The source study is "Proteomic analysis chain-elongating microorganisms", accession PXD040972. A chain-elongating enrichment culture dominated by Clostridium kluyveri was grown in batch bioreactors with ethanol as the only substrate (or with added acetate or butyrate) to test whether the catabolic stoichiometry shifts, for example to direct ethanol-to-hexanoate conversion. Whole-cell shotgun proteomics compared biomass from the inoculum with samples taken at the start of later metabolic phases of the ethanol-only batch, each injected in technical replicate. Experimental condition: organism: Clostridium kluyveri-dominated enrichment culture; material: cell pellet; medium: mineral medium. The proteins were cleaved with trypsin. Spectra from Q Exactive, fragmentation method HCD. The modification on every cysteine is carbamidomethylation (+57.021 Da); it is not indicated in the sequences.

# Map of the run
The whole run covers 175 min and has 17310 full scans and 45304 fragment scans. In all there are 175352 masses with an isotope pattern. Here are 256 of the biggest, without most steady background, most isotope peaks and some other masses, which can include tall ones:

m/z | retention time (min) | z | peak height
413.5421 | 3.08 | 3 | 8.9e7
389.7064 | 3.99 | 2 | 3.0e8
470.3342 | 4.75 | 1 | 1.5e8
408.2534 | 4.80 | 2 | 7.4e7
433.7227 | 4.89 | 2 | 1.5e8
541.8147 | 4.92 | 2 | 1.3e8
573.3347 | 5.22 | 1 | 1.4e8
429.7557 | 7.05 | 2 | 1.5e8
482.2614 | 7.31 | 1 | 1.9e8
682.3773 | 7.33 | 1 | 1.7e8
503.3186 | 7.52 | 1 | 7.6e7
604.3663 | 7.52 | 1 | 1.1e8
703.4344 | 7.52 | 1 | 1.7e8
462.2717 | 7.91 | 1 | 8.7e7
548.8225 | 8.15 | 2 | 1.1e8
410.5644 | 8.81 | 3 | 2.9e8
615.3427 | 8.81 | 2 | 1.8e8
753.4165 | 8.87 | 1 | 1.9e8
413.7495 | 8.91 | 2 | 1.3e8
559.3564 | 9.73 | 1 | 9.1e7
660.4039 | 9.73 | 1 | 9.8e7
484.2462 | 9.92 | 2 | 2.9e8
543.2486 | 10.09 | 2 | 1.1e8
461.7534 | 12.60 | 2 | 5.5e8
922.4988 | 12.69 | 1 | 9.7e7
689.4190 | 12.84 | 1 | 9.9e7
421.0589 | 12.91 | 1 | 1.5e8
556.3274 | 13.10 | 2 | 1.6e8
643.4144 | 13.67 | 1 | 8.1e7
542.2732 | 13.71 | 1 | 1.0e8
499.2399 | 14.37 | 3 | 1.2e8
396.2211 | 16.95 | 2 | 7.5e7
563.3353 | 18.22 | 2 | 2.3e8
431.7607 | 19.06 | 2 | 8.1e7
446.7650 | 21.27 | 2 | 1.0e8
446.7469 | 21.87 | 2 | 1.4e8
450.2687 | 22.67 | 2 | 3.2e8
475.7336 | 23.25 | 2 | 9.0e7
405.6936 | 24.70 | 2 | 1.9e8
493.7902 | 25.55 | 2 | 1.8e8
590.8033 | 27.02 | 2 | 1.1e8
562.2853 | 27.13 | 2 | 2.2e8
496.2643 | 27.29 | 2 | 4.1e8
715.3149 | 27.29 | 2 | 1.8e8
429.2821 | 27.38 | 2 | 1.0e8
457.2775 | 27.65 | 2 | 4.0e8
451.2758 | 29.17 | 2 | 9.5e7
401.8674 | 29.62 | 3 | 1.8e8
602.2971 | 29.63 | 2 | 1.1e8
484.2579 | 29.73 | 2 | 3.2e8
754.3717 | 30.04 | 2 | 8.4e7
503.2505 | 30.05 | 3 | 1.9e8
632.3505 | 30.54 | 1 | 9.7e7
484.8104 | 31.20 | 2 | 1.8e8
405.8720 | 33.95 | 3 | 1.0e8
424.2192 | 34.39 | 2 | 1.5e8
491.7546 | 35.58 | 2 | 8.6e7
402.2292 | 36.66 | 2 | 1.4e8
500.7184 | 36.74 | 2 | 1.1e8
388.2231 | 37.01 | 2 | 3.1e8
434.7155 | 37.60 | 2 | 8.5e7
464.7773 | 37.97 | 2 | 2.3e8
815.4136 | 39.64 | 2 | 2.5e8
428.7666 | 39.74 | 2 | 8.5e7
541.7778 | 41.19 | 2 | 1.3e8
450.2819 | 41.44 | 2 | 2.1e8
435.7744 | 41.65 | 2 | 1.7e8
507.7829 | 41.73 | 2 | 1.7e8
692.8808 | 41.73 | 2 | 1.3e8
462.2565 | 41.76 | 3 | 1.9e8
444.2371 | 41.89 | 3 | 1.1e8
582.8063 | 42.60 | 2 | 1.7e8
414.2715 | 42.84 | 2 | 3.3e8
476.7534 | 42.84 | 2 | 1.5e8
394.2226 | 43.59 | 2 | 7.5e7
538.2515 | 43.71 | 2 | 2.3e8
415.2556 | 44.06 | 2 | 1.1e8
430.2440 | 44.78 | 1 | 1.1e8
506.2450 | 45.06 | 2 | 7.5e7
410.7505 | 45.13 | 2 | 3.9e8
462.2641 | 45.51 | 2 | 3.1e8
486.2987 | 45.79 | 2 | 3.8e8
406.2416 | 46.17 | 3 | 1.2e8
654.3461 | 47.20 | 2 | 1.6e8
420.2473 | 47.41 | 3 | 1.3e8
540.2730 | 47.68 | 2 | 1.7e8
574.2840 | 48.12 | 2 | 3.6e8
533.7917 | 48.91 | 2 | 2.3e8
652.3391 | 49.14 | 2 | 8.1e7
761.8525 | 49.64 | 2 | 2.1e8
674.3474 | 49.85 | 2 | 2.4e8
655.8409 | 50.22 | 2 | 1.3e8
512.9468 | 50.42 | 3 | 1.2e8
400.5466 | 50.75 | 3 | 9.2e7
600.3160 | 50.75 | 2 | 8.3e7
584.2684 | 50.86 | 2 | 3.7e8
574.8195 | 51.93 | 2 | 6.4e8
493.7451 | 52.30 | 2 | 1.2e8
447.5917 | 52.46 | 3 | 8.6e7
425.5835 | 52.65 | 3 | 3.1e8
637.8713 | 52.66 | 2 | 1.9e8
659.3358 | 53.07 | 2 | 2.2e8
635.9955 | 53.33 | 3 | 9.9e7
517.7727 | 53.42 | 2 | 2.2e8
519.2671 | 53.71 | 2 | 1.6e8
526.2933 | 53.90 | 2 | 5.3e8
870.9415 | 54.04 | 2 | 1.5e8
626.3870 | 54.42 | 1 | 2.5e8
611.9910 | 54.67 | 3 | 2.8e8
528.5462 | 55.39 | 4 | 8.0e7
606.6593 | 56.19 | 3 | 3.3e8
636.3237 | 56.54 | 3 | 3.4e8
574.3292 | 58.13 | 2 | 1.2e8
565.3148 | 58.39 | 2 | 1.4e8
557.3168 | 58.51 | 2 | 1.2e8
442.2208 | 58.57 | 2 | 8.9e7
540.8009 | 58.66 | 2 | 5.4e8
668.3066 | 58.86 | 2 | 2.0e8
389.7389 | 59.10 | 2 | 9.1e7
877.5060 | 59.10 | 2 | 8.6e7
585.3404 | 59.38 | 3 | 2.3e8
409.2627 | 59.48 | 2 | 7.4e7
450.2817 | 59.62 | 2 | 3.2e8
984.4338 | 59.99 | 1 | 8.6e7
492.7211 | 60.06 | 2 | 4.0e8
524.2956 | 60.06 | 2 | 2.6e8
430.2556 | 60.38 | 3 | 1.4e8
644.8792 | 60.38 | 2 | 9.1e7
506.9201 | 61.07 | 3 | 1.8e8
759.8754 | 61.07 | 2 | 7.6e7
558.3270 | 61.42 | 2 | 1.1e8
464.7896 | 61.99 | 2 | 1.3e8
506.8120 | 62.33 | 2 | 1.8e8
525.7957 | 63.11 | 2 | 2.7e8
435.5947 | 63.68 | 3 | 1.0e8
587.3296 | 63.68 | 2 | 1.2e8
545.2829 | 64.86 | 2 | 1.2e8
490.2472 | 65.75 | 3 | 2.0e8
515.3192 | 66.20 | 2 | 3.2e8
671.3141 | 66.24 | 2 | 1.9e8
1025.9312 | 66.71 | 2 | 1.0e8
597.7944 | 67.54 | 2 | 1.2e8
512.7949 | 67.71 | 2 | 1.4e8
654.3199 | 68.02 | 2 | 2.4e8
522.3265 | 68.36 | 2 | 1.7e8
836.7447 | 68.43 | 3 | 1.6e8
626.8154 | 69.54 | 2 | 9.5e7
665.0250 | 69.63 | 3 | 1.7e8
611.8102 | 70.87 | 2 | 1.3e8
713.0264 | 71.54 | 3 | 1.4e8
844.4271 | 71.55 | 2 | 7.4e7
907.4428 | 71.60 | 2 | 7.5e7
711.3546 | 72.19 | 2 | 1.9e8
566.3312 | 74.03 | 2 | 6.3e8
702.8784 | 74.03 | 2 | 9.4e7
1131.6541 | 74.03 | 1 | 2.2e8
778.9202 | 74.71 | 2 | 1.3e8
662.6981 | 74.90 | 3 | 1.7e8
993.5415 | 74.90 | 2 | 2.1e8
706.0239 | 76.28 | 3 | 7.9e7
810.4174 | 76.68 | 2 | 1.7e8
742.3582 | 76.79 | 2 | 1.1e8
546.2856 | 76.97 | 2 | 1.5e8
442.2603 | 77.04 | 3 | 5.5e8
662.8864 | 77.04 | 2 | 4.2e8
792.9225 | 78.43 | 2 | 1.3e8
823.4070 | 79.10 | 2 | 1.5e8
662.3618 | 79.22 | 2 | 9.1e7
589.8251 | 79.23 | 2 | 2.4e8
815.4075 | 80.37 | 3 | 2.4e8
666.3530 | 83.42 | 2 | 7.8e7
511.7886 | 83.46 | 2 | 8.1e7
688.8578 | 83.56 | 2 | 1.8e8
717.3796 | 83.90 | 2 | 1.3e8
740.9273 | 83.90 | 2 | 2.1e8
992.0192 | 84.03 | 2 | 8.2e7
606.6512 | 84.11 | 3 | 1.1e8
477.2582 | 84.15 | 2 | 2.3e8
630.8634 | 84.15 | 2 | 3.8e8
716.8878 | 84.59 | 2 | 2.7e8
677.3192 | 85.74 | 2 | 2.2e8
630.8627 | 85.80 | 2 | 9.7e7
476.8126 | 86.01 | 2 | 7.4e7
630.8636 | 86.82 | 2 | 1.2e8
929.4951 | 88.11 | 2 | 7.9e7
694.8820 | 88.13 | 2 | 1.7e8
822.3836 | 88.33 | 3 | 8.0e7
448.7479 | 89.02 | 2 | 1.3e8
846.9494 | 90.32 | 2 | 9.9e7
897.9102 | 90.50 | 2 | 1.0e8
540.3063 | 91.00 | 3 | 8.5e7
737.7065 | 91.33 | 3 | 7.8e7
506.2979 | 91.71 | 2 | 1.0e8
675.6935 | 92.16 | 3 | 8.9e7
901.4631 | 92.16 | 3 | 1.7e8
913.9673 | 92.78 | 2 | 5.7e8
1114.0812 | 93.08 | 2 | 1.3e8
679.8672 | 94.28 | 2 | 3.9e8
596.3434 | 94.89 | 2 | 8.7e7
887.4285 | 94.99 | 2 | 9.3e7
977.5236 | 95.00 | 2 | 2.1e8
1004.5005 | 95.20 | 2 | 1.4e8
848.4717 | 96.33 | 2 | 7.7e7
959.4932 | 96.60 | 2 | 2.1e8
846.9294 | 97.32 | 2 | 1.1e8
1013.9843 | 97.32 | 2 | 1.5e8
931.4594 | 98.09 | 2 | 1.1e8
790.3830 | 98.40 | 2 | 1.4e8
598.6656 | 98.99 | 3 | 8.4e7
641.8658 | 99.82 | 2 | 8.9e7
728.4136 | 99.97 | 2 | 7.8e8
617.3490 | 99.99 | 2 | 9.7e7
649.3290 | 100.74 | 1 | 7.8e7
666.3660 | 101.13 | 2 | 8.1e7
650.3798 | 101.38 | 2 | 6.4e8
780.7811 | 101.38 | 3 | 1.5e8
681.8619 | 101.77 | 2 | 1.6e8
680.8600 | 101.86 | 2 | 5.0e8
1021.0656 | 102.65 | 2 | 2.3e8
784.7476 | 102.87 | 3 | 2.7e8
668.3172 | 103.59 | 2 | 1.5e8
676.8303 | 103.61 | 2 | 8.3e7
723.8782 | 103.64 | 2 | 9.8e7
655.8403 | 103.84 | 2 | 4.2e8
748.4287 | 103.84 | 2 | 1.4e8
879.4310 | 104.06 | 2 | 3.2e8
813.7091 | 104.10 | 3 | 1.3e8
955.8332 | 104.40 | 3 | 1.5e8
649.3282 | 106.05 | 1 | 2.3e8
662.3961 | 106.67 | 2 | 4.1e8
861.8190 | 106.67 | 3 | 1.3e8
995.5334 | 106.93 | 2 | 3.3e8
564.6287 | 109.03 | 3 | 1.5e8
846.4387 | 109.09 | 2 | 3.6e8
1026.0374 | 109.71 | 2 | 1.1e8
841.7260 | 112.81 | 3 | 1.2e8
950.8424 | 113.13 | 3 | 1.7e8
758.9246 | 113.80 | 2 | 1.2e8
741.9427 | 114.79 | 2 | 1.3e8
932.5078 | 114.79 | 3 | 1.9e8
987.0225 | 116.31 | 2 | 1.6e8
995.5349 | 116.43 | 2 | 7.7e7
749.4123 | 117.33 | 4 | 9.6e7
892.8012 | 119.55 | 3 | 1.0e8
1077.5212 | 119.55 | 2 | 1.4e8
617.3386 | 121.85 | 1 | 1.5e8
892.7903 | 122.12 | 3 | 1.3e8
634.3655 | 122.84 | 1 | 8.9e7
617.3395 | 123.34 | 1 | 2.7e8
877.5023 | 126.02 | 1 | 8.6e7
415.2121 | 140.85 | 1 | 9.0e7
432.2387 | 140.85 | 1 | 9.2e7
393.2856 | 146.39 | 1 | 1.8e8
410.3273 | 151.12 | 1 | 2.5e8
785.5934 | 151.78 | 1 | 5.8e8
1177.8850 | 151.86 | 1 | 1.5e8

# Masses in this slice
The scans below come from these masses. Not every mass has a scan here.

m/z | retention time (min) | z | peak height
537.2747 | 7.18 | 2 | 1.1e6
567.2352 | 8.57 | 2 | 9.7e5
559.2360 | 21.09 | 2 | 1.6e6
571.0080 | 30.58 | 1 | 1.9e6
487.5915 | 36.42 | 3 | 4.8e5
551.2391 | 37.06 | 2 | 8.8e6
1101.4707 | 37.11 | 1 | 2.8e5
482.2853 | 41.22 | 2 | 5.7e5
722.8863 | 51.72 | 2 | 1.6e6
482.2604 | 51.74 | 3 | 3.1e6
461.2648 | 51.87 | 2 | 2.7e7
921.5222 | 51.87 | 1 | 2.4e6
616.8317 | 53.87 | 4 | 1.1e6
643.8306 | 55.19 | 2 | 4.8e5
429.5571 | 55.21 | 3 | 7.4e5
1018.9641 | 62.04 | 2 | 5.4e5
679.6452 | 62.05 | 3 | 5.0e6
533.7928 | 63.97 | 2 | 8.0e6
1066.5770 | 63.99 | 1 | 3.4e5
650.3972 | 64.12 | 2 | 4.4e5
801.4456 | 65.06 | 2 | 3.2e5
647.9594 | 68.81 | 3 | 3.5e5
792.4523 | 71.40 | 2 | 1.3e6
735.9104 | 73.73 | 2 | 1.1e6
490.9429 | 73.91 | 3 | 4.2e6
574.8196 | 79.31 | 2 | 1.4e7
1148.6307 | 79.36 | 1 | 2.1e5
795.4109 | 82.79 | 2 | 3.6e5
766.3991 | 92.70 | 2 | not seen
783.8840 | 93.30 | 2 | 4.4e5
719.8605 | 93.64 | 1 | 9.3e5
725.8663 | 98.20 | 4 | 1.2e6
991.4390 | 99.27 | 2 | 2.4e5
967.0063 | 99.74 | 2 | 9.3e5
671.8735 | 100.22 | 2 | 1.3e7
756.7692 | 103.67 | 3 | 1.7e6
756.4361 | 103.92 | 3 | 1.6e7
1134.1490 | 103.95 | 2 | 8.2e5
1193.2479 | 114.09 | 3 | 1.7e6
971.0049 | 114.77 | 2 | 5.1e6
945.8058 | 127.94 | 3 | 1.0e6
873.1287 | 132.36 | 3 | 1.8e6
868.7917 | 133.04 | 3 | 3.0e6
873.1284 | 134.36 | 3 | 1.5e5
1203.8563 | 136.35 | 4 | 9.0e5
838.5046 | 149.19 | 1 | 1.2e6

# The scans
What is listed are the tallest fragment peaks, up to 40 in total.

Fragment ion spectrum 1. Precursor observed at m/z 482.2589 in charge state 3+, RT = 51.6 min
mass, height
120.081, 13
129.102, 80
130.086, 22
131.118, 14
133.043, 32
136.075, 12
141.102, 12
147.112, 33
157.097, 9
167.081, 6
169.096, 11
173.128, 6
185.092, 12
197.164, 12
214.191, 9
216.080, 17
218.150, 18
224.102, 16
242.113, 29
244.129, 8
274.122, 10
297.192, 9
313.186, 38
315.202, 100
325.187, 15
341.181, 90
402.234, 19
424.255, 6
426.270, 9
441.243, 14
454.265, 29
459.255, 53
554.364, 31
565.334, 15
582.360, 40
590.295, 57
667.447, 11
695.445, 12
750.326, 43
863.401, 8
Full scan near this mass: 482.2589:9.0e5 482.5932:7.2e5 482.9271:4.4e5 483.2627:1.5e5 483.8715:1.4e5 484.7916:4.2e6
Possible identities:
1. KIPSGVLCMGSPAK (firm, 99%)
Assignments: 147.112 [y1] | 218.150 [y2] | 315.202 [y3] | 402.234 [y4] | 459.255 [y5] | 590.295 [y6] | 750.326 [y7] | 426.270 [b4] | 582.360 [b6] | 695.445 [b7] | 129.102 [y1-H2O] | 130.086 [y1-NH3] | 297.192 [y3-H2O] | 441.243 [y5-H2O] | 565.334 [b6-NH3] | 214.191 [a2] | 554.364 [a6] | 667.447 [a7] | 141.102 [int(PA-CO)] | 157.097 [int(GV)] | 167.081 [int(PS-H2O)] | 169.096 [int(PA)] | 185.092 [int(PS)] | 224.102 [int(PSG-H2O)] | 242.113 [int(PSG)] | 244.129 [int(SGV)] | 274.122 [int(LC)] | 341.181 [int(PSGV)] | 454.265 [int(PSGVL)] | 133.043 [imm C(cam)]

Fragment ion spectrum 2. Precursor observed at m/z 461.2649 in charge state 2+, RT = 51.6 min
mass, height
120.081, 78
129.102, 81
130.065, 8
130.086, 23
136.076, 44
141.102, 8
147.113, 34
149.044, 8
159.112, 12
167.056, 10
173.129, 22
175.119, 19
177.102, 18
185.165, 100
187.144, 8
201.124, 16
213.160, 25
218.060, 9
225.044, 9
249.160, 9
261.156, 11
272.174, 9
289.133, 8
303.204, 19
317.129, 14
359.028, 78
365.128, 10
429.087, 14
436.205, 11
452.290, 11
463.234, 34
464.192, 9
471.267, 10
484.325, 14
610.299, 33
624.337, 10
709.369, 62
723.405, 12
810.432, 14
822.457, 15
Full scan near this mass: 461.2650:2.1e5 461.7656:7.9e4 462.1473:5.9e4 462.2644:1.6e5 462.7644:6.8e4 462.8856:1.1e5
Possible identities:
1. VIVFCGVK (firm, 99%)
Assignments: 147.113 [y1] | 303.204 [y3] | 463.234 [y4] | 610.299 [y5] | 709.369 [y6] | 822.457 [y7] | 213.160 [b2] | 129.102 [y1-H2O] | 130.086 [y1-NH3] | 185.165 [a2] | 218.060 [int(CG)] | 317.129 [int(CGV)] | 365.128 [int(FCG)] | 120.081 [imm F]

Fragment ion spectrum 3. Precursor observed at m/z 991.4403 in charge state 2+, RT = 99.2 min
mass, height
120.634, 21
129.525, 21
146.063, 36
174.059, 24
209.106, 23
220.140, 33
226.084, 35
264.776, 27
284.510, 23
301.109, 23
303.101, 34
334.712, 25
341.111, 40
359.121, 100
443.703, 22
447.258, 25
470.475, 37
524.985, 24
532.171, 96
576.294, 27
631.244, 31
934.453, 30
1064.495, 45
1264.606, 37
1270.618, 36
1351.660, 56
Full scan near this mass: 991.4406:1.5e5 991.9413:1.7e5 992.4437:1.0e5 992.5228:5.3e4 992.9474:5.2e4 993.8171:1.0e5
Possible identities:
1. (+42.01)-MENDVSSLMLEDEKGDK (firm, 99%)
Assignments: 447.258 [y4] | 576.294 [y5] | 1064.495 [y9] | 1264.606 [y11] | 1351.660 [y12] | 174.059 [b1] | 303.101 [b2] | 532.171 [b4] | 631.244 [b5] | 146.063 [a1] | 341.111 [int(END-H2O)] | 359.121 [int(END)]

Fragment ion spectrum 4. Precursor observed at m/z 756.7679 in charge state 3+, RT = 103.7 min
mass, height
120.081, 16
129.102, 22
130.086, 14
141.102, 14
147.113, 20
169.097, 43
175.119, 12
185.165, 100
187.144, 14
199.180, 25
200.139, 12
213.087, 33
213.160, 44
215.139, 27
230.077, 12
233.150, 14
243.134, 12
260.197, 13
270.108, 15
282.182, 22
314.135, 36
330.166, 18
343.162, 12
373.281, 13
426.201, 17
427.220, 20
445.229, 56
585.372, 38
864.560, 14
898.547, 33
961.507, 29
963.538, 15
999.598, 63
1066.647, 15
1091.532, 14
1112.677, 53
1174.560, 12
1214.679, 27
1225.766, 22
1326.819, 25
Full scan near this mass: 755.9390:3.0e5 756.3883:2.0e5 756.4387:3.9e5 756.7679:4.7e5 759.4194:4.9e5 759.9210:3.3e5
Possible identities:
1. VLESAVNDLTIITGQKPVLTR with an M+1 precursor (fair, 65%)
2. VLESAVN(+0.98)DLTIITGQKPVLTR (speculative, 20%)
The extra dalton could be deamidation or an isotope peak.
Assignments for the leading candidate: 175.119 [y1] | 585.372 [y5] | 898.547 [y8] | 999.598 [y9] | 1112.677 [y10] | 1225.766 [y11] | 1326.819 [y12] | 213.160 [b2] | 185.165 [a2] | 330.166 [int(LES)] | 343.162 [int(NDL)]

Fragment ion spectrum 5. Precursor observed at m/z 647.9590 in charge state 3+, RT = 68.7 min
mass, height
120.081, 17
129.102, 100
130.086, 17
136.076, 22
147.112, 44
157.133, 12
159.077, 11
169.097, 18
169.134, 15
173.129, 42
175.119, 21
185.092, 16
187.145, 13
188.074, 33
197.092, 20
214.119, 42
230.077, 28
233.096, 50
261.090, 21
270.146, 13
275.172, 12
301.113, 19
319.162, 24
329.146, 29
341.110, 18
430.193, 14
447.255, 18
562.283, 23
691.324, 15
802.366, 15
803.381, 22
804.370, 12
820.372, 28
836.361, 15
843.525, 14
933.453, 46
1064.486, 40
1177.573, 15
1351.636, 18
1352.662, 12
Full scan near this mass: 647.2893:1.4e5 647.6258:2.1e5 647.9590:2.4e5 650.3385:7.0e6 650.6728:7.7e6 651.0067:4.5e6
Possible identities:
1. MENDVSSLMLEDEKGDK with an M+2 precursor (good, 95%)
Assignments: 147.112 [y1] | 319.162 [y3] | 447.255 [y4] | 691.324 [y6] | 820.372 [y7] | 933.453 [y8] | 1064.486 [y9] | 1177.573 [y10] | 1351.636 [y12] | 261.090 [b2] | 129.102 [y1-H2O] | 130.086 [y1-NH3] | 233.096 [a2] | 329.146 [int(NDV)] | 430.193 [int(DEKG)]

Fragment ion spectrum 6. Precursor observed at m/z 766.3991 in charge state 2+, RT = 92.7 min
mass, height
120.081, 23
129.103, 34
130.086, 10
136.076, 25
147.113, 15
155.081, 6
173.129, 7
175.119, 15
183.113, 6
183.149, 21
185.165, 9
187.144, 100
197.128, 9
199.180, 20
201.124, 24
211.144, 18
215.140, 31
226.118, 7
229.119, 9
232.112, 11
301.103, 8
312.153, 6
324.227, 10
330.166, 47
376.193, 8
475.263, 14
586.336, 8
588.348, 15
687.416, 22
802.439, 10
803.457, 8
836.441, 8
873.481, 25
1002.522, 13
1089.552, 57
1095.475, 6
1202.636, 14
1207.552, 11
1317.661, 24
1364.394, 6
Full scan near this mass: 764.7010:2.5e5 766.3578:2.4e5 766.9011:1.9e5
Possible identities:
1. TIDISEADVIVSGGR (firm, 99%)
Assignments: 175.119 [y1] | 376.193 [y4] | 475.263 [y5] | 588.348 [y6] | 687.416 [y7] | 802.439 [y8] | 873.481 [y9] | 1002.522 [y10] | 1089.552 [y11] | 1202.636 [y12] | 1317.661 [y13] | 215.140 [b2] | 330.166 [b3] | 197.128 [b2-H2O] | 312.153 [b3-H2O] | 187.144 [a2] | 173.129 [int(IS-CO)] | 183.113 [int(IS-H2O)] | 201.124 [int(IS)] | 229.119 [int(ID)]

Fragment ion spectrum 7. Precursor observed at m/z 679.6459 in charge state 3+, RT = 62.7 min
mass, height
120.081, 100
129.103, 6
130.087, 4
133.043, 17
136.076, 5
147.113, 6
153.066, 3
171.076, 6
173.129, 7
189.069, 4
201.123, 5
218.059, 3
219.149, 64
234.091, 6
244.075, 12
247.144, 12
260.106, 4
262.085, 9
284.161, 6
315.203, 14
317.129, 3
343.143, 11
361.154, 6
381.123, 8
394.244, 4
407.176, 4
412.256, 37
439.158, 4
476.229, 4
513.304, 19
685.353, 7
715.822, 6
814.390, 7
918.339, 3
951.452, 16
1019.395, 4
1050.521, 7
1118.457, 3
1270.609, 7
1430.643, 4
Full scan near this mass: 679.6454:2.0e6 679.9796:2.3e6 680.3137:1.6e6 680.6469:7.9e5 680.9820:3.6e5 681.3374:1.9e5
Possible identities:
1. FVCTVCGYVHEGDTPPAK (firm, 99%)
Assignments: 147.113 [y1] | 315.203 [y3] | 412.256 [y4] | 513.304 [y5] | 685.353 [y7] | 814.390 [y8] | 951.452 [y9] | 476.229 [y9^2] | 1050.521 [y10] | 1270.609 [y12] | 1430.643 [y13] | 715.822 [y13^2] | 247.144 [b2] | 407.176 [b3] | 129.103 [y1-H2O] | 130.087 [y1-NH3] | 201.123 [y2-NH3] | 394.244 [y4-H2O] | 219.149 [a2] | 218.059 [int(CG)] | 234.091 [int(CT-CO)] | 244.075 [int(CT-H2O)] | 260.106 [int(VC)] | 262.085 [int(CT)] | 317.129 [int(VCG)] | 343.143 [int(VCT-H2O)] | 361.154 [int(VCT)] | 381.123 [int(CGY)] | 439.158 [int(HEGD)] | 120.081 [imm F] | 133.043 [imm C(cam)] | 136.076 [imm Y]

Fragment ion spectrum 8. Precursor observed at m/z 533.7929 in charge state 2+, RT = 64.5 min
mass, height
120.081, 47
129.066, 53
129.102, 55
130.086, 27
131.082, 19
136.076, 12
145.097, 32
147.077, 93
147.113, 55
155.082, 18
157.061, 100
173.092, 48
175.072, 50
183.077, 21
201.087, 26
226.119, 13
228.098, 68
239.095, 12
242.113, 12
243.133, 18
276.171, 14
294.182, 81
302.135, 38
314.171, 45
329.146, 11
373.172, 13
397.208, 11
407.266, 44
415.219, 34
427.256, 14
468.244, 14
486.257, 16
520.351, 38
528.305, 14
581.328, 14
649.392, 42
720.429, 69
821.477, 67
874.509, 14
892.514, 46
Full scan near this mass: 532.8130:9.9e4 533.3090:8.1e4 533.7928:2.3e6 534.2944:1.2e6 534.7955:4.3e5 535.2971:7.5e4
Possible identities:
1. SSATAELLFK (firm, 99%)
Assignments: 147.113 [y1] | 294.182 [y2] | 407.266 [y3] | 520.351 [y4] | 649.392 [y5] | 720.429 [y6] | 821.477 [y7] | 892.514 [y8] | 175.072 [b2] | 129.102 [y1-H2O] | 130.086 [y1-NH3] | 276.171 [y2-H2O] | 874.509 [y8-H2O] | 157.061 [b2-H2O] | 228.098 [b3-H2O] | 329.146 [b4-H2O] | 147.077 [a2] | 145.097 [int(AT-CO)] | 155.082 [int(AT-H2O)] | 173.092 [int(AT)] | 183.077 [int(AE-H2O)] | 201.087 [int(AE)] | 243.133 [int(EL)] | 302.135 [int(TAE)] | 314.171 [int(AEL)] | 373.172 [int(ATAE)] | 415.219 [int(TAEL)] | 427.256 [int(AELL)] | 120.081 [imm F]

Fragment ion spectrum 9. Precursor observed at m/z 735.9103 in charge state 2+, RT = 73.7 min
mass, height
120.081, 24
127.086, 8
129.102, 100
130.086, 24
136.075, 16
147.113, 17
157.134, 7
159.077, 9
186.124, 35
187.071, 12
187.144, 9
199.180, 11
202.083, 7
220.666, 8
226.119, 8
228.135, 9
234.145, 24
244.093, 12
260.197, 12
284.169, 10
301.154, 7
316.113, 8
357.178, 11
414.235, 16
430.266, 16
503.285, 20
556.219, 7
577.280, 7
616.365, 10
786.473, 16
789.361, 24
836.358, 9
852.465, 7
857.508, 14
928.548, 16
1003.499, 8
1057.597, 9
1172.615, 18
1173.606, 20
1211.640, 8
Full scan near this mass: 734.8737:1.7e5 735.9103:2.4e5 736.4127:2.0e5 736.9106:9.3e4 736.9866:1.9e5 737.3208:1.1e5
Possible identities:
1. IGKDEAAGLINEIK (firm, 99%)
Assignments: 147.113 [y1] | 260.197 [y2] | 503.285 [y4] | 616.365 [y5] | 786.473 [y7] | 857.508 [y8] | 928.548 [y9] | 1057.597 [y10] | 1172.615 [y11] | 414.235 [b4] | 1211.640 [b12] | 129.102 [y1-H2O] | 130.086 [y1-NH3] | 316.113 [int(DEA)] | 357.178 [int(INE)]

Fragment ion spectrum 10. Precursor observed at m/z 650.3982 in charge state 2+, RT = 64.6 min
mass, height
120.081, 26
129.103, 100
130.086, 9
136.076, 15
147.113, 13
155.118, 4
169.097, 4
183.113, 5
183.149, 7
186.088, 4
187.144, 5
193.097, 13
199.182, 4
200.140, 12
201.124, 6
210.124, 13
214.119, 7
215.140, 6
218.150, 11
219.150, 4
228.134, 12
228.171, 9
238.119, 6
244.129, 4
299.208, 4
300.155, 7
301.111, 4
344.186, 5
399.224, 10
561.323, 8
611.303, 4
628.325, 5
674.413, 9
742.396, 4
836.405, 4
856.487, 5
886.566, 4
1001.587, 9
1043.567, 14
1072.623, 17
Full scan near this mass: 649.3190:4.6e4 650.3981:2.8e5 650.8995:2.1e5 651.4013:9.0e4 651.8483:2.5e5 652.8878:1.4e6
Possible identities:
1. VKADLVITEIAK (firm, 99%)
Assignments: 147.113 [y1] | 218.150 [y2] | 561.323 [y5] | 674.413 [y6] | 886.566 [y8] | 1001.587 [y9] | 1072.623 [y10] | 228.171 [b2] | 299.208 [b3] | 129.103 [y1-H2O] | 130.086 [y1-NH3] | 200.140 [y2-H2O] | 201.124 [y2-NH3] | 300.155 [int(ADL)] | 399.224 [int(ADLV)]

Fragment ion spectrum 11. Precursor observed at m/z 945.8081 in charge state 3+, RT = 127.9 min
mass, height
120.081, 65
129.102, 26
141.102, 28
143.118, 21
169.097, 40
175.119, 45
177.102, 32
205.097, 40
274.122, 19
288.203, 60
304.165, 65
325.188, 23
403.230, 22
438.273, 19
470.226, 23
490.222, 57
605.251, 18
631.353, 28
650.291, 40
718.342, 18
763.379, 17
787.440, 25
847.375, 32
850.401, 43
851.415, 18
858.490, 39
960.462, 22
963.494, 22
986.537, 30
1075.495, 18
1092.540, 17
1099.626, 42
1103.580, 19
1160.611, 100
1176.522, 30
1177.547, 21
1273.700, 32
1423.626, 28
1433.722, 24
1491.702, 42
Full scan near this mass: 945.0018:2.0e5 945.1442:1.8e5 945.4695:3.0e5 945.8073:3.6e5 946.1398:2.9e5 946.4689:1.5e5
Possible identities:
1. GFVAPSGIDLICIPAFTDIEIDGEER with an M+1 precursor (good, 90%)
Assignments: 175.119 [y1] | 490.222 [y4] | 605.251 [y5] | 718.342 [y6] | 847.375 [y7] | 960.462 [y8] | 1075.495 [y9] | 1176.522 [y10] | 1491.702 [y13] | 205.097 [b2] | 304.165 [b3] | 177.102 [a2] | 470.226 [int(PSGID)] | 120.081 [imm F]

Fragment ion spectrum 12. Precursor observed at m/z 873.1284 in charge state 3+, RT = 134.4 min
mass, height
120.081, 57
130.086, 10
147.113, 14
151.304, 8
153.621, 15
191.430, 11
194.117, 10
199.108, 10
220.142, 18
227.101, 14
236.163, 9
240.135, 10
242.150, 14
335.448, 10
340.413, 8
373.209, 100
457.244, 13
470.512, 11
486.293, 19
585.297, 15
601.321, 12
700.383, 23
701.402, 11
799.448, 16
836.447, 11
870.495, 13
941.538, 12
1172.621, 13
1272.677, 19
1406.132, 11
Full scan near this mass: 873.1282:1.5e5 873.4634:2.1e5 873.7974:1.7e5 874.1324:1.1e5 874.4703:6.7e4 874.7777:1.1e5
Possible identities: not identified

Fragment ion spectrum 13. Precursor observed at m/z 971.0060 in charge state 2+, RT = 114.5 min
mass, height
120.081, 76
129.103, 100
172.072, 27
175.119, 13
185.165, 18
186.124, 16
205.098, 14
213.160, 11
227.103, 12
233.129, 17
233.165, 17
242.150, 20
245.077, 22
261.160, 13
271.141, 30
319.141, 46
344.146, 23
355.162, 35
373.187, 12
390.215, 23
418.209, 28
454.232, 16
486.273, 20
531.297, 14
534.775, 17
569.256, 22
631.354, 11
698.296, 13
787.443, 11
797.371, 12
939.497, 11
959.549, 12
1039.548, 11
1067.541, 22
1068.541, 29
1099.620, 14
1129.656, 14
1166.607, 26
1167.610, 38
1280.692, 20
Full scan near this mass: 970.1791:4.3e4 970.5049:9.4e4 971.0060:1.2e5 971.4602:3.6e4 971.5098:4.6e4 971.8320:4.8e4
Possible identities:
1. TSPYSFQGLGTEGLELLK with an M+1 precursor (tentative, 60%)
Assignments: 959.549 [y9] | 1129.656 [y11] | 129.103 [y1-H2O] | 120.081 [imm F]

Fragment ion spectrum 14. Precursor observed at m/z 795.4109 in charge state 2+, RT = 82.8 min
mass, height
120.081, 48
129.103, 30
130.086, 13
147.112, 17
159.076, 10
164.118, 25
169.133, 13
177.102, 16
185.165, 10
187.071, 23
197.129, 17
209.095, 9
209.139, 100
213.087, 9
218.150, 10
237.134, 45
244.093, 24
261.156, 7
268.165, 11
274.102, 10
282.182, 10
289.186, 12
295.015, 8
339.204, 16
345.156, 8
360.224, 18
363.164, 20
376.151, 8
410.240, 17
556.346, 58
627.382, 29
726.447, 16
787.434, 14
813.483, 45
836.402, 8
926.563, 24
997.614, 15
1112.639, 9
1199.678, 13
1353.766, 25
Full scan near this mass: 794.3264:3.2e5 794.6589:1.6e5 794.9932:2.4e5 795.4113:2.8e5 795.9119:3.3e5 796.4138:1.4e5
Possible identities:
1. GEGFSDALSVAPVAAAK (firm, 99%)
Assignments: 147.112 [y1] | 218.150 [y2] | 289.186 [y3] | 360.224 [y4] | 556.346 [y6] | 627.382 [y7] | 726.447 [y8] | 813.483 [y9] | 926.563 [y10] | 997.614 [y11] | 1112.639 [y12] | 187.071 [b2] | 244.093 [b3] | 129.103 [y1-H2O] | 130.086 [y1-NH3] | 159.076 [a2] | 169.133 [int(PV-CO)] | 197.129 [int(PV)] | 268.165 [int(VAP)] | 274.102 [int(SDA)] | 339.204 [int(APVA)] | 410.240 [int(PVAAA)] | 120.081 [imm F]

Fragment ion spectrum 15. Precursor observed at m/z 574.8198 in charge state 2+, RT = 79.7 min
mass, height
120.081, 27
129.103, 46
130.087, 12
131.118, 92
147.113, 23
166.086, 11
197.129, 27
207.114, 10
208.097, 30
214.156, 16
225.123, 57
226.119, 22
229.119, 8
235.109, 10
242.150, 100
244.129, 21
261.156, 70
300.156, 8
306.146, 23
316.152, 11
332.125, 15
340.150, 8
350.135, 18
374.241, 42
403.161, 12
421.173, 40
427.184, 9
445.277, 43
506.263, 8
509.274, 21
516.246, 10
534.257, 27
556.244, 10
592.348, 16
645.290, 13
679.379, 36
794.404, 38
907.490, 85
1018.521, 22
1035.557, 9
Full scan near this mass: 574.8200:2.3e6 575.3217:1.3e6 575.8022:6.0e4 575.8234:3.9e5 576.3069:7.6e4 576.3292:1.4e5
Possible identities:
1. IQLDSFALNK (firm, 99%)
Assignments: 147.113 [y1] | 261.156 [y2] | 374.241 [y3] | 445.277 [y4] | 592.348 [y5] | 679.379 [y6] | 794.404 [y7] | 907.490 [y8] | 1035.557 [y9] | 242.150 [b2] | 129.103 [y1-H2O] | 130.087 [y1-NH3] | 244.129 [y2-NH3] | 1018.521 [y9-NH3] | 509.274 [y9-H2O^2] | 225.123 [b2-NH3] | 214.156 [a2] | 207.114 [int(SF-CO)] | 229.119 [int(LD)] | 235.109 [int(SF)] | 306.146 [int(SFA)] | 316.152 [int(LDS)] | 332.125 [int(DSF-H2O)] | 350.135 [int(DSF)] | 421.173 [int(DSFA)] | 120.081 [imm F]

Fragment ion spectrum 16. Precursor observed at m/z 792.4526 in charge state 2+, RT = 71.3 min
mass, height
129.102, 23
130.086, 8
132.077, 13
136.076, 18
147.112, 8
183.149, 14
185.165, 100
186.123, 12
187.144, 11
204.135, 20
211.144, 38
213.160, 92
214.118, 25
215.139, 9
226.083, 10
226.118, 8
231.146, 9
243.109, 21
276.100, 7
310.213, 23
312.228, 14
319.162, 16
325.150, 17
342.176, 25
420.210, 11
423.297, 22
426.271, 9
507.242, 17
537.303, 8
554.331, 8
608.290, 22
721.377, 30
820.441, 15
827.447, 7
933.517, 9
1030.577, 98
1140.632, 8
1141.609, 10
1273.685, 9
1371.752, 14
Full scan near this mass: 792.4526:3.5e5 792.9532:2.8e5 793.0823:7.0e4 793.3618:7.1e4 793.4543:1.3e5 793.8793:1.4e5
Possible identities:
1. VIVNQPLVLTSTN(+0.98)GK (firm, 99%)
Assignments: 147.112 [y1] | 204.135 [y2] | 319.162 [y3] | 420.210 [y4] | 507.242 [y5] | 608.290 [y6] | 721.377 [y7] | 820.441 [y8] | 1030.577 [y10] | 1371.752 [y13] | 213.160 [b2] | 312.228 [b3] | 426.271 [b4] | 554.331 [b5] | 129.102 [y1-H2O] | 130.086 [y1-NH3] | 186.123 [y2-H2O] | 1140.632 [y11-H2O] | 1141.609 [y11-NH3] | 537.303 [b5-NH3] | 185.165 [a2] | 183.149 [int(PL-CO)] | 187.144 [int(LT-CO)] | 211.144 [int(PL)] | 214.118 [int(VN)] | 215.139 [int(LT)] | 226.118 [int(QP)] | 243.109 [int(NQ)] | 310.213 [int(PLV)] | 342.176 [int(VNQ)] | 423.297 [int(PLVL)]

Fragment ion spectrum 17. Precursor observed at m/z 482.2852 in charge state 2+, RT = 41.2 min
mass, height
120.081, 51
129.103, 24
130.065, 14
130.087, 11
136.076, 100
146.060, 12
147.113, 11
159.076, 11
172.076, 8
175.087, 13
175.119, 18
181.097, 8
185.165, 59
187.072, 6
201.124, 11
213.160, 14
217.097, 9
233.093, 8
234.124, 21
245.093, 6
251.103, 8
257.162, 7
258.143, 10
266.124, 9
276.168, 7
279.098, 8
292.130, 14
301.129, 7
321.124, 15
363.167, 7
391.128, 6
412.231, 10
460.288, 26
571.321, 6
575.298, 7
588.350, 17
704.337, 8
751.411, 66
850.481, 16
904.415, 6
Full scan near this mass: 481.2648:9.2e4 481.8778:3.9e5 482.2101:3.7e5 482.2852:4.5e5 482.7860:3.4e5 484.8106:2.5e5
Possible identities:
1. IVYQALTR (firm, 99%)
Assignments: 175.119 [y1] | 276.168 [y2] | 460.288 [y4] | 588.350 [y5] | 751.411 [y6] | 850.481 [y7] | 213.160 [b2] | 571.321 [y5-NH3] | 185.165 [a2] | 292.130 [int(YQ)] | 363.167 [int(YQA)] | 136.076 [imm Y]

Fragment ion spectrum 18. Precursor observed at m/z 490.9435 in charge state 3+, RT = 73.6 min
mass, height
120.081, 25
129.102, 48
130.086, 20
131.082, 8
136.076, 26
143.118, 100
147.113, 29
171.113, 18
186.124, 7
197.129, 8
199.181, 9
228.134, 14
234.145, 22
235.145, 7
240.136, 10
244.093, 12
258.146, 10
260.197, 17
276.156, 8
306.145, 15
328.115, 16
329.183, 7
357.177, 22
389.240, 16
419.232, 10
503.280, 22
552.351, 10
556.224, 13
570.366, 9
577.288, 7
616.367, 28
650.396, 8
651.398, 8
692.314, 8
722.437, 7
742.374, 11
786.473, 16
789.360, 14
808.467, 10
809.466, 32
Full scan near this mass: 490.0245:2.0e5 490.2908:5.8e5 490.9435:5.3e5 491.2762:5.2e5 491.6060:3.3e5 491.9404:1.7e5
Same neutral mass as scan 9, in a different charge state and at about the same time. The peaks in common include that scan's y1, y2, y4, y5 and y7.
Possible identities:
1. IGKDEAAGLINEIK (firm, 99%)
Assignments: 147.113 [y1] | 260.197 [y2] | 389.240 [y3] | 503.280 [y4] | 616.367 [y5] | 786.473 [y7] | 171.113 [b2] | 742.374 [b8] | 129.102 [y1-H2O] | 130.086 [y1-NH3] | 419.232 [b9-H2O^2] | 143.118 [a2] | 186.124 [int(GK)] | 228.134 [int(IN)] | 244.093 [int(NE)] | 357.177 [int(INE)]

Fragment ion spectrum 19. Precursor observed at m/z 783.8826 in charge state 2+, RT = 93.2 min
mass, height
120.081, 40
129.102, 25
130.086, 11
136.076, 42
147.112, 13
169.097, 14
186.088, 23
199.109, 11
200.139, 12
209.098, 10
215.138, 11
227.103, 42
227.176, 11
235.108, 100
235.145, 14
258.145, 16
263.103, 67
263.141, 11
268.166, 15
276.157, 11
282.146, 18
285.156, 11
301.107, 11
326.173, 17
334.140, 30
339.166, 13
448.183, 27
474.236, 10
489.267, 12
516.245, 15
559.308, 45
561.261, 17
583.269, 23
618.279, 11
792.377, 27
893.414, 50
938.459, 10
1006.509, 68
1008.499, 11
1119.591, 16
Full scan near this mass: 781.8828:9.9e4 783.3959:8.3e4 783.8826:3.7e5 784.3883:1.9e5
Possible identities:
1. DFANILTSSENVEK (firm, 99%)
Assignments: 147.112 [y1] | 276.157 [y2] | 489.267 [y4] | 792.377 [y7] | 893.414 [y8] | 1006.509 [y9] | 1119.591 [y10] | 263.103 [b2] | 334.140 [b3] | 448.183 [b4] | 561.261 [b5] | 129.102 [y1-H2O] | 130.086 [y1-NH3] | 258.145 [y2-H2O] | 235.108 [a2] | 186.088 [int(AN)] | 215.138 [int(LT)] | 227.176 [int(IL)] | 120.081 [imm F]

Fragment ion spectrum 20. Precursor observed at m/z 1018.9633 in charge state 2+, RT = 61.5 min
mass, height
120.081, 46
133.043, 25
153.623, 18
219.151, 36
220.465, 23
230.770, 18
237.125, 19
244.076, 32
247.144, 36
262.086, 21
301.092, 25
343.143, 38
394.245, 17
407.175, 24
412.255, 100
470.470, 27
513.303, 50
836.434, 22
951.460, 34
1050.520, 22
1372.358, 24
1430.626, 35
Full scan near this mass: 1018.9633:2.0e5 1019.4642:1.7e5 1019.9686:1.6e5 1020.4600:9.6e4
The same neutral mass as scan 7, in a different charge state. Recurring here: scan 7's b2, b3, y4, y5, y9, y10 and y13.
Possible identities:
1. FVCTVCGYVHEGDTPPAK (good, 90%)
Assignments: 412.255 [y4] | 513.303 [y5] | 951.460 [y9] | 1050.520 [y10] | 1430.626 [y13] | 247.144 [b2] | 407.175 [b3] | 394.245 [y4-H2O] | 219.151 [a2] | 244.076 [int(CT-H2O)] | 262.086 [int(CT)] | 120.081 [imm F] | 133.043 [imm C(cam)]

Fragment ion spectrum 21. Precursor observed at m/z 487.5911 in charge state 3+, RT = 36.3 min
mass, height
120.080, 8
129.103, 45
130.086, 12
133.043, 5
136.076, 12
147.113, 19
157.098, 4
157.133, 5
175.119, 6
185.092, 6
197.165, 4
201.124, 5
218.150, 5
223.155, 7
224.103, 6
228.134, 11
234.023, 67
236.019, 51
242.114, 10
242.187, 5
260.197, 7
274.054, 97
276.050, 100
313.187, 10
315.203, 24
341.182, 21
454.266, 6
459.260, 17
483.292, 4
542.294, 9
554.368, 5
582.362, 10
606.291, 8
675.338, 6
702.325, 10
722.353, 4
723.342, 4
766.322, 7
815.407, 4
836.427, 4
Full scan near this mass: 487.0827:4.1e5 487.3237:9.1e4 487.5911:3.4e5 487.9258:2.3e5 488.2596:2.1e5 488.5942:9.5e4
Compared with scan 1, the neutral mass is about 16.00 Da heavier. The peaks in common include that scan's b6, y1, y2, y3 and y5. Shifted by that mass: that scan's y6 to 606.291, y7 to 766.322.
Possible identities:
1. KIPSGVLCM(+15.99)GSPAK (firm, 99%)
Assignments: 147.113 [y1] | 218.150 [y2] | 315.203 [y3] | 459.260 [y5] | 606.291 [y6] | 766.322 [y7] | 242.187 [b2] | 483.292 [b5] | 582.362 [b6] | 129.103 [y1-H2O] | 130.086 [y1-NH3] | 201.124 [y2-NH3] | 542.294 [y6-CH4SO] | 702.325 [y7-CH4SO] | 815.407 [y8-CH4SO] | 554.368 [a6] | 133.043 [imm C(cam)]

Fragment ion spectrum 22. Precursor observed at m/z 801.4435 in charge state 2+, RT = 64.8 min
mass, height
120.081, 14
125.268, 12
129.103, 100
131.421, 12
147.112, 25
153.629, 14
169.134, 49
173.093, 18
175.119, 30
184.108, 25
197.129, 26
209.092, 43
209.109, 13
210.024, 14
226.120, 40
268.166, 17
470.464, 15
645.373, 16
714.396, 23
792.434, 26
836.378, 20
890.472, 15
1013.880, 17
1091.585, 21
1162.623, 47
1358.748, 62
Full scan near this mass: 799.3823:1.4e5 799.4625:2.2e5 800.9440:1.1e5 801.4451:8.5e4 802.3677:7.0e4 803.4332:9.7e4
Possible identities:
1. NKPVAGELFSANVVR with an M+1 precursor (good, 90%)
Assignments: 175.119 [y1] | 645.373 [y6] | 792.434 [y7] | 1091.585 [y10] | 1162.623 [y11] | 1358.748 [y13] | 226.120 [b2-NH3] | 268.166 [int(PVA)] | 120.081 [imm F]

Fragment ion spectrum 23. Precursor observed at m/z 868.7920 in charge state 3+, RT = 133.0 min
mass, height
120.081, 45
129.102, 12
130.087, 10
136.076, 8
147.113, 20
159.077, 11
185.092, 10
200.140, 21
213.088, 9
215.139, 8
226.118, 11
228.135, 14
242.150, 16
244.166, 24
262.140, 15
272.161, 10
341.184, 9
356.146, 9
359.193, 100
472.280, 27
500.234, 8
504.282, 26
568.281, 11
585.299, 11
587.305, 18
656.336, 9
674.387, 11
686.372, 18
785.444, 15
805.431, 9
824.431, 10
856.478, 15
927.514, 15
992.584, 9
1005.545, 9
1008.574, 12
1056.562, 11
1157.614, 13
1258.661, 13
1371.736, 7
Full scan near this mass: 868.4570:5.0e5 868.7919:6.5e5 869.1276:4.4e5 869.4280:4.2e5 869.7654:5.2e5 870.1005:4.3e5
Possible identities:
1. SALQNAASVAATFLTTEAAVVDIPDK with an M+1 precursor (firm, 99%)
Assignments: 147.113 [y1] | 262.140 [y2] | 359.193 [y3] | 472.280 [y4] | 587.305 [y5] | 686.372 [y6] | 785.444 [y7] | 856.478 [y8] | 927.514 [y9] | 1056.562 [y10] | 1157.614 [y11] | 1258.661 [y12] | 1371.736 [y13] | 159.077 [b2] | 272.161 [b3] | 585.299 [b6] | 656.336 [b7] | 129.102 [y1-H2O] | 130.087 [y1-NH3] | 341.184 [y3-H2O] | 824.431 [b9-H2O] | 244.166 [a3] | 185.092 [int(PD-CO)] | 213.088 [int(PD)] | 215.139 [int(LT)] | 242.150 [int(LQ)] | 120.081 [imm F]

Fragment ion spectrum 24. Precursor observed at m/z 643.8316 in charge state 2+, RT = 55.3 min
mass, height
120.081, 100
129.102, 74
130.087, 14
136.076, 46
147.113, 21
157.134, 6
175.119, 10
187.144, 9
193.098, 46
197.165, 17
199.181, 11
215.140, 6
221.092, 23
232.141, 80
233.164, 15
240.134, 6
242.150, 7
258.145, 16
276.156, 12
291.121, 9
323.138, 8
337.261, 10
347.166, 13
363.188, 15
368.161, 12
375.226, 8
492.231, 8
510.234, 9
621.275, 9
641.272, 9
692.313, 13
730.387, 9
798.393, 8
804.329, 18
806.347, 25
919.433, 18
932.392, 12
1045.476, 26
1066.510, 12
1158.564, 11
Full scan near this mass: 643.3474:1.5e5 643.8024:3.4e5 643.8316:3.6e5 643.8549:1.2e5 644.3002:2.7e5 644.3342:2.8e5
Possible identities:
1. KLLQYMYN(+0.98)GR (firm, 99%)
Assignments: 175.119 [y1] | 232.141 [y2] | 347.166 [y3] | 510.234 [y4] | 641.272 [y5] | 804.329 [y6] | 932.392 [y7] | 1045.476 [y8] | 1158.564 [y9] | 337.261 [b3-H2O] | 136.076 [imm Y]

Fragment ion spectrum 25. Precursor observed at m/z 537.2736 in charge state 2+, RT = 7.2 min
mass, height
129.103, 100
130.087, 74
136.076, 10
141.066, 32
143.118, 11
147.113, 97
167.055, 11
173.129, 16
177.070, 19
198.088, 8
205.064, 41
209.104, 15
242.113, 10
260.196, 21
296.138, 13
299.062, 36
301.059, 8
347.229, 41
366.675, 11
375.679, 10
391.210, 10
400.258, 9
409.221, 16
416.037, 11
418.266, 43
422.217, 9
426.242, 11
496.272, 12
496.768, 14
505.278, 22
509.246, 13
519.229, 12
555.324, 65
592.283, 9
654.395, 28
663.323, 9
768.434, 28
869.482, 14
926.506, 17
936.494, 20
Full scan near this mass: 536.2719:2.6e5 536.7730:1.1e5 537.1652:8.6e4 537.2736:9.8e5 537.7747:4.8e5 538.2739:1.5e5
Possible identities:
1. M(+15.99)GTNVHASIK (firm, 99%)
Assignments: 147.113 [y1] | 260.196 [y2] | 347.229 [y3] | 418.266 [y4] | 555.324 [y5] | 654.395 [y6] | 768.434 [y7] | 869.482 [y8] | 926.506 [y9] | 205.064 [b2] | 519.229 [b5] | 129.103 [y1-H2O] | 130.087 [y1-NH3] | 400.258 [y4-H2O] | 426.242 [y8-H2O^2] | 141.066 [b2-CH4SO] | 242.113 [b3-CH4SO] | 592.283 [b6-CH4SO] | 663.323 [b7-CH4SO] | 177.070 [a2] | 505.278 [p-CH4SO^2] | 209.104 [int(HA)] | 296.138 [int(HAS)] | 409.221 [int(HASI)] | 422.217 [int(NVHA)]

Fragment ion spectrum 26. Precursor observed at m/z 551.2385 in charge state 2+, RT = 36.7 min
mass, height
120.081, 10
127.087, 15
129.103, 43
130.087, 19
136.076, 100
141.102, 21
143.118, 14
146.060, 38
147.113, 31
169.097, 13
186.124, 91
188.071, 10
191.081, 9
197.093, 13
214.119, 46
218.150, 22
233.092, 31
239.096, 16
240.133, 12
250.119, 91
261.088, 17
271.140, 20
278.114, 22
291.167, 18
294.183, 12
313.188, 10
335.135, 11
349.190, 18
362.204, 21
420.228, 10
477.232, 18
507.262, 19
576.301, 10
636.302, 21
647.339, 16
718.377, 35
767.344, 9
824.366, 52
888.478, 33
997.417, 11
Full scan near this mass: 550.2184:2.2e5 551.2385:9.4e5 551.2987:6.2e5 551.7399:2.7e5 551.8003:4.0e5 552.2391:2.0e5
Possible identities:
1. NYGMESAMAK (firm, 99%)
Assignments: 147.113 [y1] | 218.150 [y2] | 349.190 [y3] | 420.228 [y4] | 507.262 [y5] | 636.302 [y6] | 767.344 [y7] | 824.366 [y8] | 278.114 [b2] | 335.135 [b3] | 129.103 [y1-H2O] | 130.087 [y1-NH3] | 261.088 [b2-NH3] | 250.119 [a2] | 136.076 [imm Y]

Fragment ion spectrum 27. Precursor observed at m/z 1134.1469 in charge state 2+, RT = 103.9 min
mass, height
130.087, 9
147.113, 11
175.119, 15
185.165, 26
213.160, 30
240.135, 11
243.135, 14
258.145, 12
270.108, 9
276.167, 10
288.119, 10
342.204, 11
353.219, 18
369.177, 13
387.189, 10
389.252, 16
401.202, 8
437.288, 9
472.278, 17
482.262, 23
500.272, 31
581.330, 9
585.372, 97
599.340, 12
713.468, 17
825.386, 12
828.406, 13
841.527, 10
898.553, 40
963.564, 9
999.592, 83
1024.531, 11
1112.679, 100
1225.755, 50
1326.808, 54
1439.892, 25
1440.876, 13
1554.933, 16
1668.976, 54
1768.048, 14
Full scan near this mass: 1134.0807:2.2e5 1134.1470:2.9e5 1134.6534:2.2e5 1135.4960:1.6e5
Possible identities:
1. VLESAVNDLTIITGQKPVLTR (firm, 99%)
Assignments: 175.119 [y1] | 276.167 [y2] | 389.252 [y3] | 585.372 [y5] | 713.468 [y6] | 841.527 [y7] | 898.553 [y8] | 999.592 [y9] | 1112.679 [y10] | 1225.755 [y11] | 1326.808 [y12] | 1439.892 [y13] | 1554.933 [y14] | 1668.976 [y15] | 1768.048 [y16] | 963.564 [y18^2] | 213.160 [b2] | 342.204 [b3] | 500.272 [b5] | 599.340 [b6] | 828.406 [b8] | 482.262 [b5-H2O] | 581.330 [b6-H2O] | 1024.531 [b10-H2O] | 185.165 [a2] | 472.278 [a5] | 240.135 [int(SAV-H2O)] | 243.135 [int(LE)] | 258.145 [int(SAV)] | 270.108 [int(ESA-H2O)] | 288.119 [int(ESA)] | 387.189 [int(ESAV)] | 401.202 [int(LESA)]

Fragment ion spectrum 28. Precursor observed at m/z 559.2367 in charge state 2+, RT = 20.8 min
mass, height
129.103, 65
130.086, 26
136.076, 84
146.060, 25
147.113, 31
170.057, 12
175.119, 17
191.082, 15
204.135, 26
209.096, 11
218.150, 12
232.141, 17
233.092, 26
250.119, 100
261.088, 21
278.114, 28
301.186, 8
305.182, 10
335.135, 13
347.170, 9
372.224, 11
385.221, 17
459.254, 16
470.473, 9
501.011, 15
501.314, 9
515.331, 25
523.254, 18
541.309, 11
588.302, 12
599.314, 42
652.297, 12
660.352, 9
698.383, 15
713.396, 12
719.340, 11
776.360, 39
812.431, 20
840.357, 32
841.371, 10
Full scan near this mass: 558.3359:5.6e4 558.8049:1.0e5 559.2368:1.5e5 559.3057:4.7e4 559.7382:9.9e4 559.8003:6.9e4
Against scan 26, the neutral mass is about 16.00 Da heavier. Recurring here: that scan's b2, b3, y1 and y2. Shifted by that mass: that scan's y5 to 523.254, y6 to 652.297, y8 to 840.357.
Possible identities:
1. NYGMESAM(+15.99)AK (firm, 99%)
Assignments: 147.113 [y1] | 218.150 [y2] | 523.254 [y5] | 652.297 [y6] | 840.357 [y8] | 278.114 [b2] | 335.135 [b3] | 129.103 [y1-H2O] | 130.086 [y1-NH3] | 301.186 [y3-CH4SO] | 372.224 [y4-CH4SO] | 459.254 [y5-CH4SO] | 588.302 [y6-CH4SO] | 719.340 [y7-CH4SO] | 776.360 [y8-CH4SO] | 261.088 [b2-NH3] | 250.119 [a2] | 136.076 [imm Y]

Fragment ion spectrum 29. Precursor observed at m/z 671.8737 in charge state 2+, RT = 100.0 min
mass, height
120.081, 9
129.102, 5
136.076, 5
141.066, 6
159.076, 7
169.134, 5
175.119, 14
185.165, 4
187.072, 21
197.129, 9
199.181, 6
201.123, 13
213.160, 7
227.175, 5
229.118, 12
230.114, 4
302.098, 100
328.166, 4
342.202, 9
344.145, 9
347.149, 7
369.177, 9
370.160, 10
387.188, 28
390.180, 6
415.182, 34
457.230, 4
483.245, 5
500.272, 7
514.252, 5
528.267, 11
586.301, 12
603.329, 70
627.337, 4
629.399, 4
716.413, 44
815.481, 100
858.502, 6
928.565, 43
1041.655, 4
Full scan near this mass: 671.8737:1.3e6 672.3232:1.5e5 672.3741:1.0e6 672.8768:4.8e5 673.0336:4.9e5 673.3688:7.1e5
Possible identities:
1. ADDLIVIPVMTR (firm, 99%)
Assignments: 175.119 [y1] | 603.329 [y5] | 716.413 [y6] | 815.481 [y7] | 928.565 [y8] | 1041.655 [y9] | 187.072 [b2] | 302.098 [b3] | 415.182 [b4] | 528.267 [b5] | 627.337 [b6] | 390.180 [y3-NH3] | 586.301 [y5-NH3] | 159.076 [a2] | 387.188 [a4] | 500.272 [a5] | 169.134 [int(PV-CO)] | 185.165 [int(IV-CO)] | 197.129 [int(PV)] | 199.181 [int(LI-CO)] | 201.123 [int(DL-CO)] | 213.160 [int(IV)] | 227.175 [int(LI)] | 229.118 [int(DL)] | 342.202 [int(DLI)] | 344.145 [int(DDL)] | 457.230 [int(DDLI)]

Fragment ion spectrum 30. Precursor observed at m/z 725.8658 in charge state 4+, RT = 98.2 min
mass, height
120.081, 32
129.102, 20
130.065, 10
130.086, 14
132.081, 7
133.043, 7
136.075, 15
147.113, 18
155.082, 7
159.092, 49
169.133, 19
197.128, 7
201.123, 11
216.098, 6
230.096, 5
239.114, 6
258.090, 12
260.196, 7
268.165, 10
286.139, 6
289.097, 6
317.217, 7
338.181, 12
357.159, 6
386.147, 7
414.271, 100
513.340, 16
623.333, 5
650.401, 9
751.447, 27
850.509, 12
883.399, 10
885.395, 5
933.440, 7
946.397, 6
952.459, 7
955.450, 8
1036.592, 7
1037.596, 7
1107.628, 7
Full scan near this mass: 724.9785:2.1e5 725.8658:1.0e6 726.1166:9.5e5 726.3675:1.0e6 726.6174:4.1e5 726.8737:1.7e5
Possible identities:
1. VPCGAGTQAAAQHSQSLEAWVTHVPGLK (good, 90%)
Assignments: 147.113 [y1] | 260.196 [y2] | 317.217 [y3] | 414.271 [y4] | 513.340 [y5] | 650.401 [y6] | 751.447 [y7] | 850.509 [y8] | 1036.592 [y9] | 1107.628 [y10] | 197.128 [b2] | 357.159 [b3] | 129.102 [y1-H2O] | 130.086 [y1-NH3] | 169.133 [a2] | 155.082 [int(PG)] | 201.123 [int(SL)] | 216.098 [int(SQ)] | 230.096 [int(PC-CO)] | 239.114 [int(TH)] | 258.090 [int(PC)] | 268.165 [int(PGL)] | 289.097 [int(CGA)] | 338.181 [int(VTH)] | 386.147 [int(PCGA)] | 133.043 [imm C(cam)] | 159.092 [imm W] | 1037.596 [y9 13C]

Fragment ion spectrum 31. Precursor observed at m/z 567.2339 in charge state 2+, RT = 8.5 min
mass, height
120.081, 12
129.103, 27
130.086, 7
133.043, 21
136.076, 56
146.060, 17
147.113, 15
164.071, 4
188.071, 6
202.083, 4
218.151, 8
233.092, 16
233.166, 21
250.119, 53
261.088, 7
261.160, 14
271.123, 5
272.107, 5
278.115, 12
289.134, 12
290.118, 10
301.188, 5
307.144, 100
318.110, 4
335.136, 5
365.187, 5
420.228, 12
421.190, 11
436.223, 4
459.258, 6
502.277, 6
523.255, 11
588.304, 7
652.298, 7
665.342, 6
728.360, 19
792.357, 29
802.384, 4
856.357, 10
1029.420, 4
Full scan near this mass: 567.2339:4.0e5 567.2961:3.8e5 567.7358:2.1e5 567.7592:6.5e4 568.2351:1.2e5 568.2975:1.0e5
Against scan 28, this peptide measures about 15.99 Da heavier. Recurring here: scan 28's b2, b3, y1, y2, y5 and y6. Moved by the same mass: that scan's y8 to 856.357.
Possible identities:
1. NYGM(+15.99)ESAM(+15.99)AK (firm, 99%)
Assignments: 147.113 [y1] | 218.151 [y2] | 365.187 [y3] | 436.223 [y4] | 523.255 [y5] | 652.298 [y6] | 856.357 [y8] | 278.115 [b2] | 335.136 [b3] | 129.103 [y1-H2O] | 130.086 [y1-NH3] | 301.188 [y3-CH4SO] | 459.258 [y5-CH4SO] | 588.304 [y6-CH4SO] | 792.357 [y8-CH4SO] | 261.088 [b2-NH3] | 318.110 [b3-NH3] | 250.119 [a2] | 307.144 [a3] | 290.118 [int(AM(+15.99)A)] | 136.076 [imm Y]

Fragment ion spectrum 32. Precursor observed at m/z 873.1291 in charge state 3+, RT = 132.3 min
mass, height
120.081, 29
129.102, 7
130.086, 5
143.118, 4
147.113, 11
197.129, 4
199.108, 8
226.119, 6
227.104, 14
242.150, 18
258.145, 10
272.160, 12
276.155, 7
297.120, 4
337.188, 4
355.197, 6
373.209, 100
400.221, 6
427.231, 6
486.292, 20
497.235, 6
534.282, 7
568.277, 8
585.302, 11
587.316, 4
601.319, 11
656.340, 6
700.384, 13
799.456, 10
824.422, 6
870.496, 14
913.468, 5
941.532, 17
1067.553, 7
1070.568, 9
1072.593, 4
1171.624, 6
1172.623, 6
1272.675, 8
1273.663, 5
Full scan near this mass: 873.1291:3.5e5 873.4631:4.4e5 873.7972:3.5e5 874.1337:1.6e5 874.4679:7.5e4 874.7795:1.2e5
Possible identities: none found

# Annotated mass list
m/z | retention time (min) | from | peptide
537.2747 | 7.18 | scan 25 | M(+15.99)GTNVHASIK
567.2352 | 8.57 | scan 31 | NYGM(+15.99)ESAM(+15.99)AK
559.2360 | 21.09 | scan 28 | NYGMESAM(+15.99)AK
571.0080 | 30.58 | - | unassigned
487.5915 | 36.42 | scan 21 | KIPSGVLCM(+15.99)GSPAK
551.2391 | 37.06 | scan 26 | NYGMESAMAK
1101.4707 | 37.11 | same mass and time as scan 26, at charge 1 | NYGMESAMAK
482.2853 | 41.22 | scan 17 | IVYQALTR
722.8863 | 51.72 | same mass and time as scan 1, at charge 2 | KIPSGVLCMGSPAK
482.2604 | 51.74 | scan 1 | KIPSGVLCMGSPAK
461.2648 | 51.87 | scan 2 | VIVFCGVK
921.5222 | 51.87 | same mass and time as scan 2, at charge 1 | VIVFCGVK
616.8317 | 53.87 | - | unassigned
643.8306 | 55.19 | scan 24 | KLLQYMYN(+0.98)GR
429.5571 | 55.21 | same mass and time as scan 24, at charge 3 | KLLQYMYN(+0.98)GR
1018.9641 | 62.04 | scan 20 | FVCTVCGYVHEGDTPPAK
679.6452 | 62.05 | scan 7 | FVCTVCGYVHEGDTPPAK
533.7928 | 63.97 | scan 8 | SSATAELLFK
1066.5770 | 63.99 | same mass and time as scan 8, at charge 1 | SSATAELLFK
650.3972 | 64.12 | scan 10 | VKADLVITEIAK
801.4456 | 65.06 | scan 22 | NKPVAGELFSANVVR with an M+1 precursor
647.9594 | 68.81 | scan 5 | MENDVSSLMLEDEKGDK with an M+2 precursor
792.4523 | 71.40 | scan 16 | VIVNQPLVLTSTN(+0.98)GK
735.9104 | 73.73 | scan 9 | IGKDEAAGLINEIK
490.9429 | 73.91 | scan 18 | IGKDEAAGLINEIK
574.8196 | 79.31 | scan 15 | IQLDSFALNK
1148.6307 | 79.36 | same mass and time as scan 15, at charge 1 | IQLDSFALNK
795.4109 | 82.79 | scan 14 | GEGFSDALSVAPVAAAK
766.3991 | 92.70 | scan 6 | TIDISEADVIVSGGR
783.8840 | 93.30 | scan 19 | DFANILTSSENVEK
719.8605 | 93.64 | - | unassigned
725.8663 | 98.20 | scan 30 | VPCGAGTQAAAQHSQSLEAWVTHVPGLK
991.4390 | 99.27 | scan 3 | (+42.01)-MENDVSSLMLEDEKGDK
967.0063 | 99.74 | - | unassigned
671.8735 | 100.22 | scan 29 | ADDLIVIPVMTR
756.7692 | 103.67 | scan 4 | VLESAVNDLTIITGQKPVLTR with an M+1 precursor (uncertain)
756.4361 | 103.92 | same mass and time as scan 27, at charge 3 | VLESAVNDLTIITGQKPVLTR
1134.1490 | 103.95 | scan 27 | VLESAVNDLTIITGQKPVLTR
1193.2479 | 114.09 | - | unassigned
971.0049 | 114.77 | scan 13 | TSPYSFQGLGTEGLELLK with an M+1 precursor (uncertain)
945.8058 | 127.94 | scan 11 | GFVAPSGIDLICIPAFTDIEIDGEER with an M+1 precursor
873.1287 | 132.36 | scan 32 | unassigned
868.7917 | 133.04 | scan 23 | SALQNAASVAATFLTTEAAVVDIPDK with an M+1 precursor
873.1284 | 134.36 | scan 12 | unassigned
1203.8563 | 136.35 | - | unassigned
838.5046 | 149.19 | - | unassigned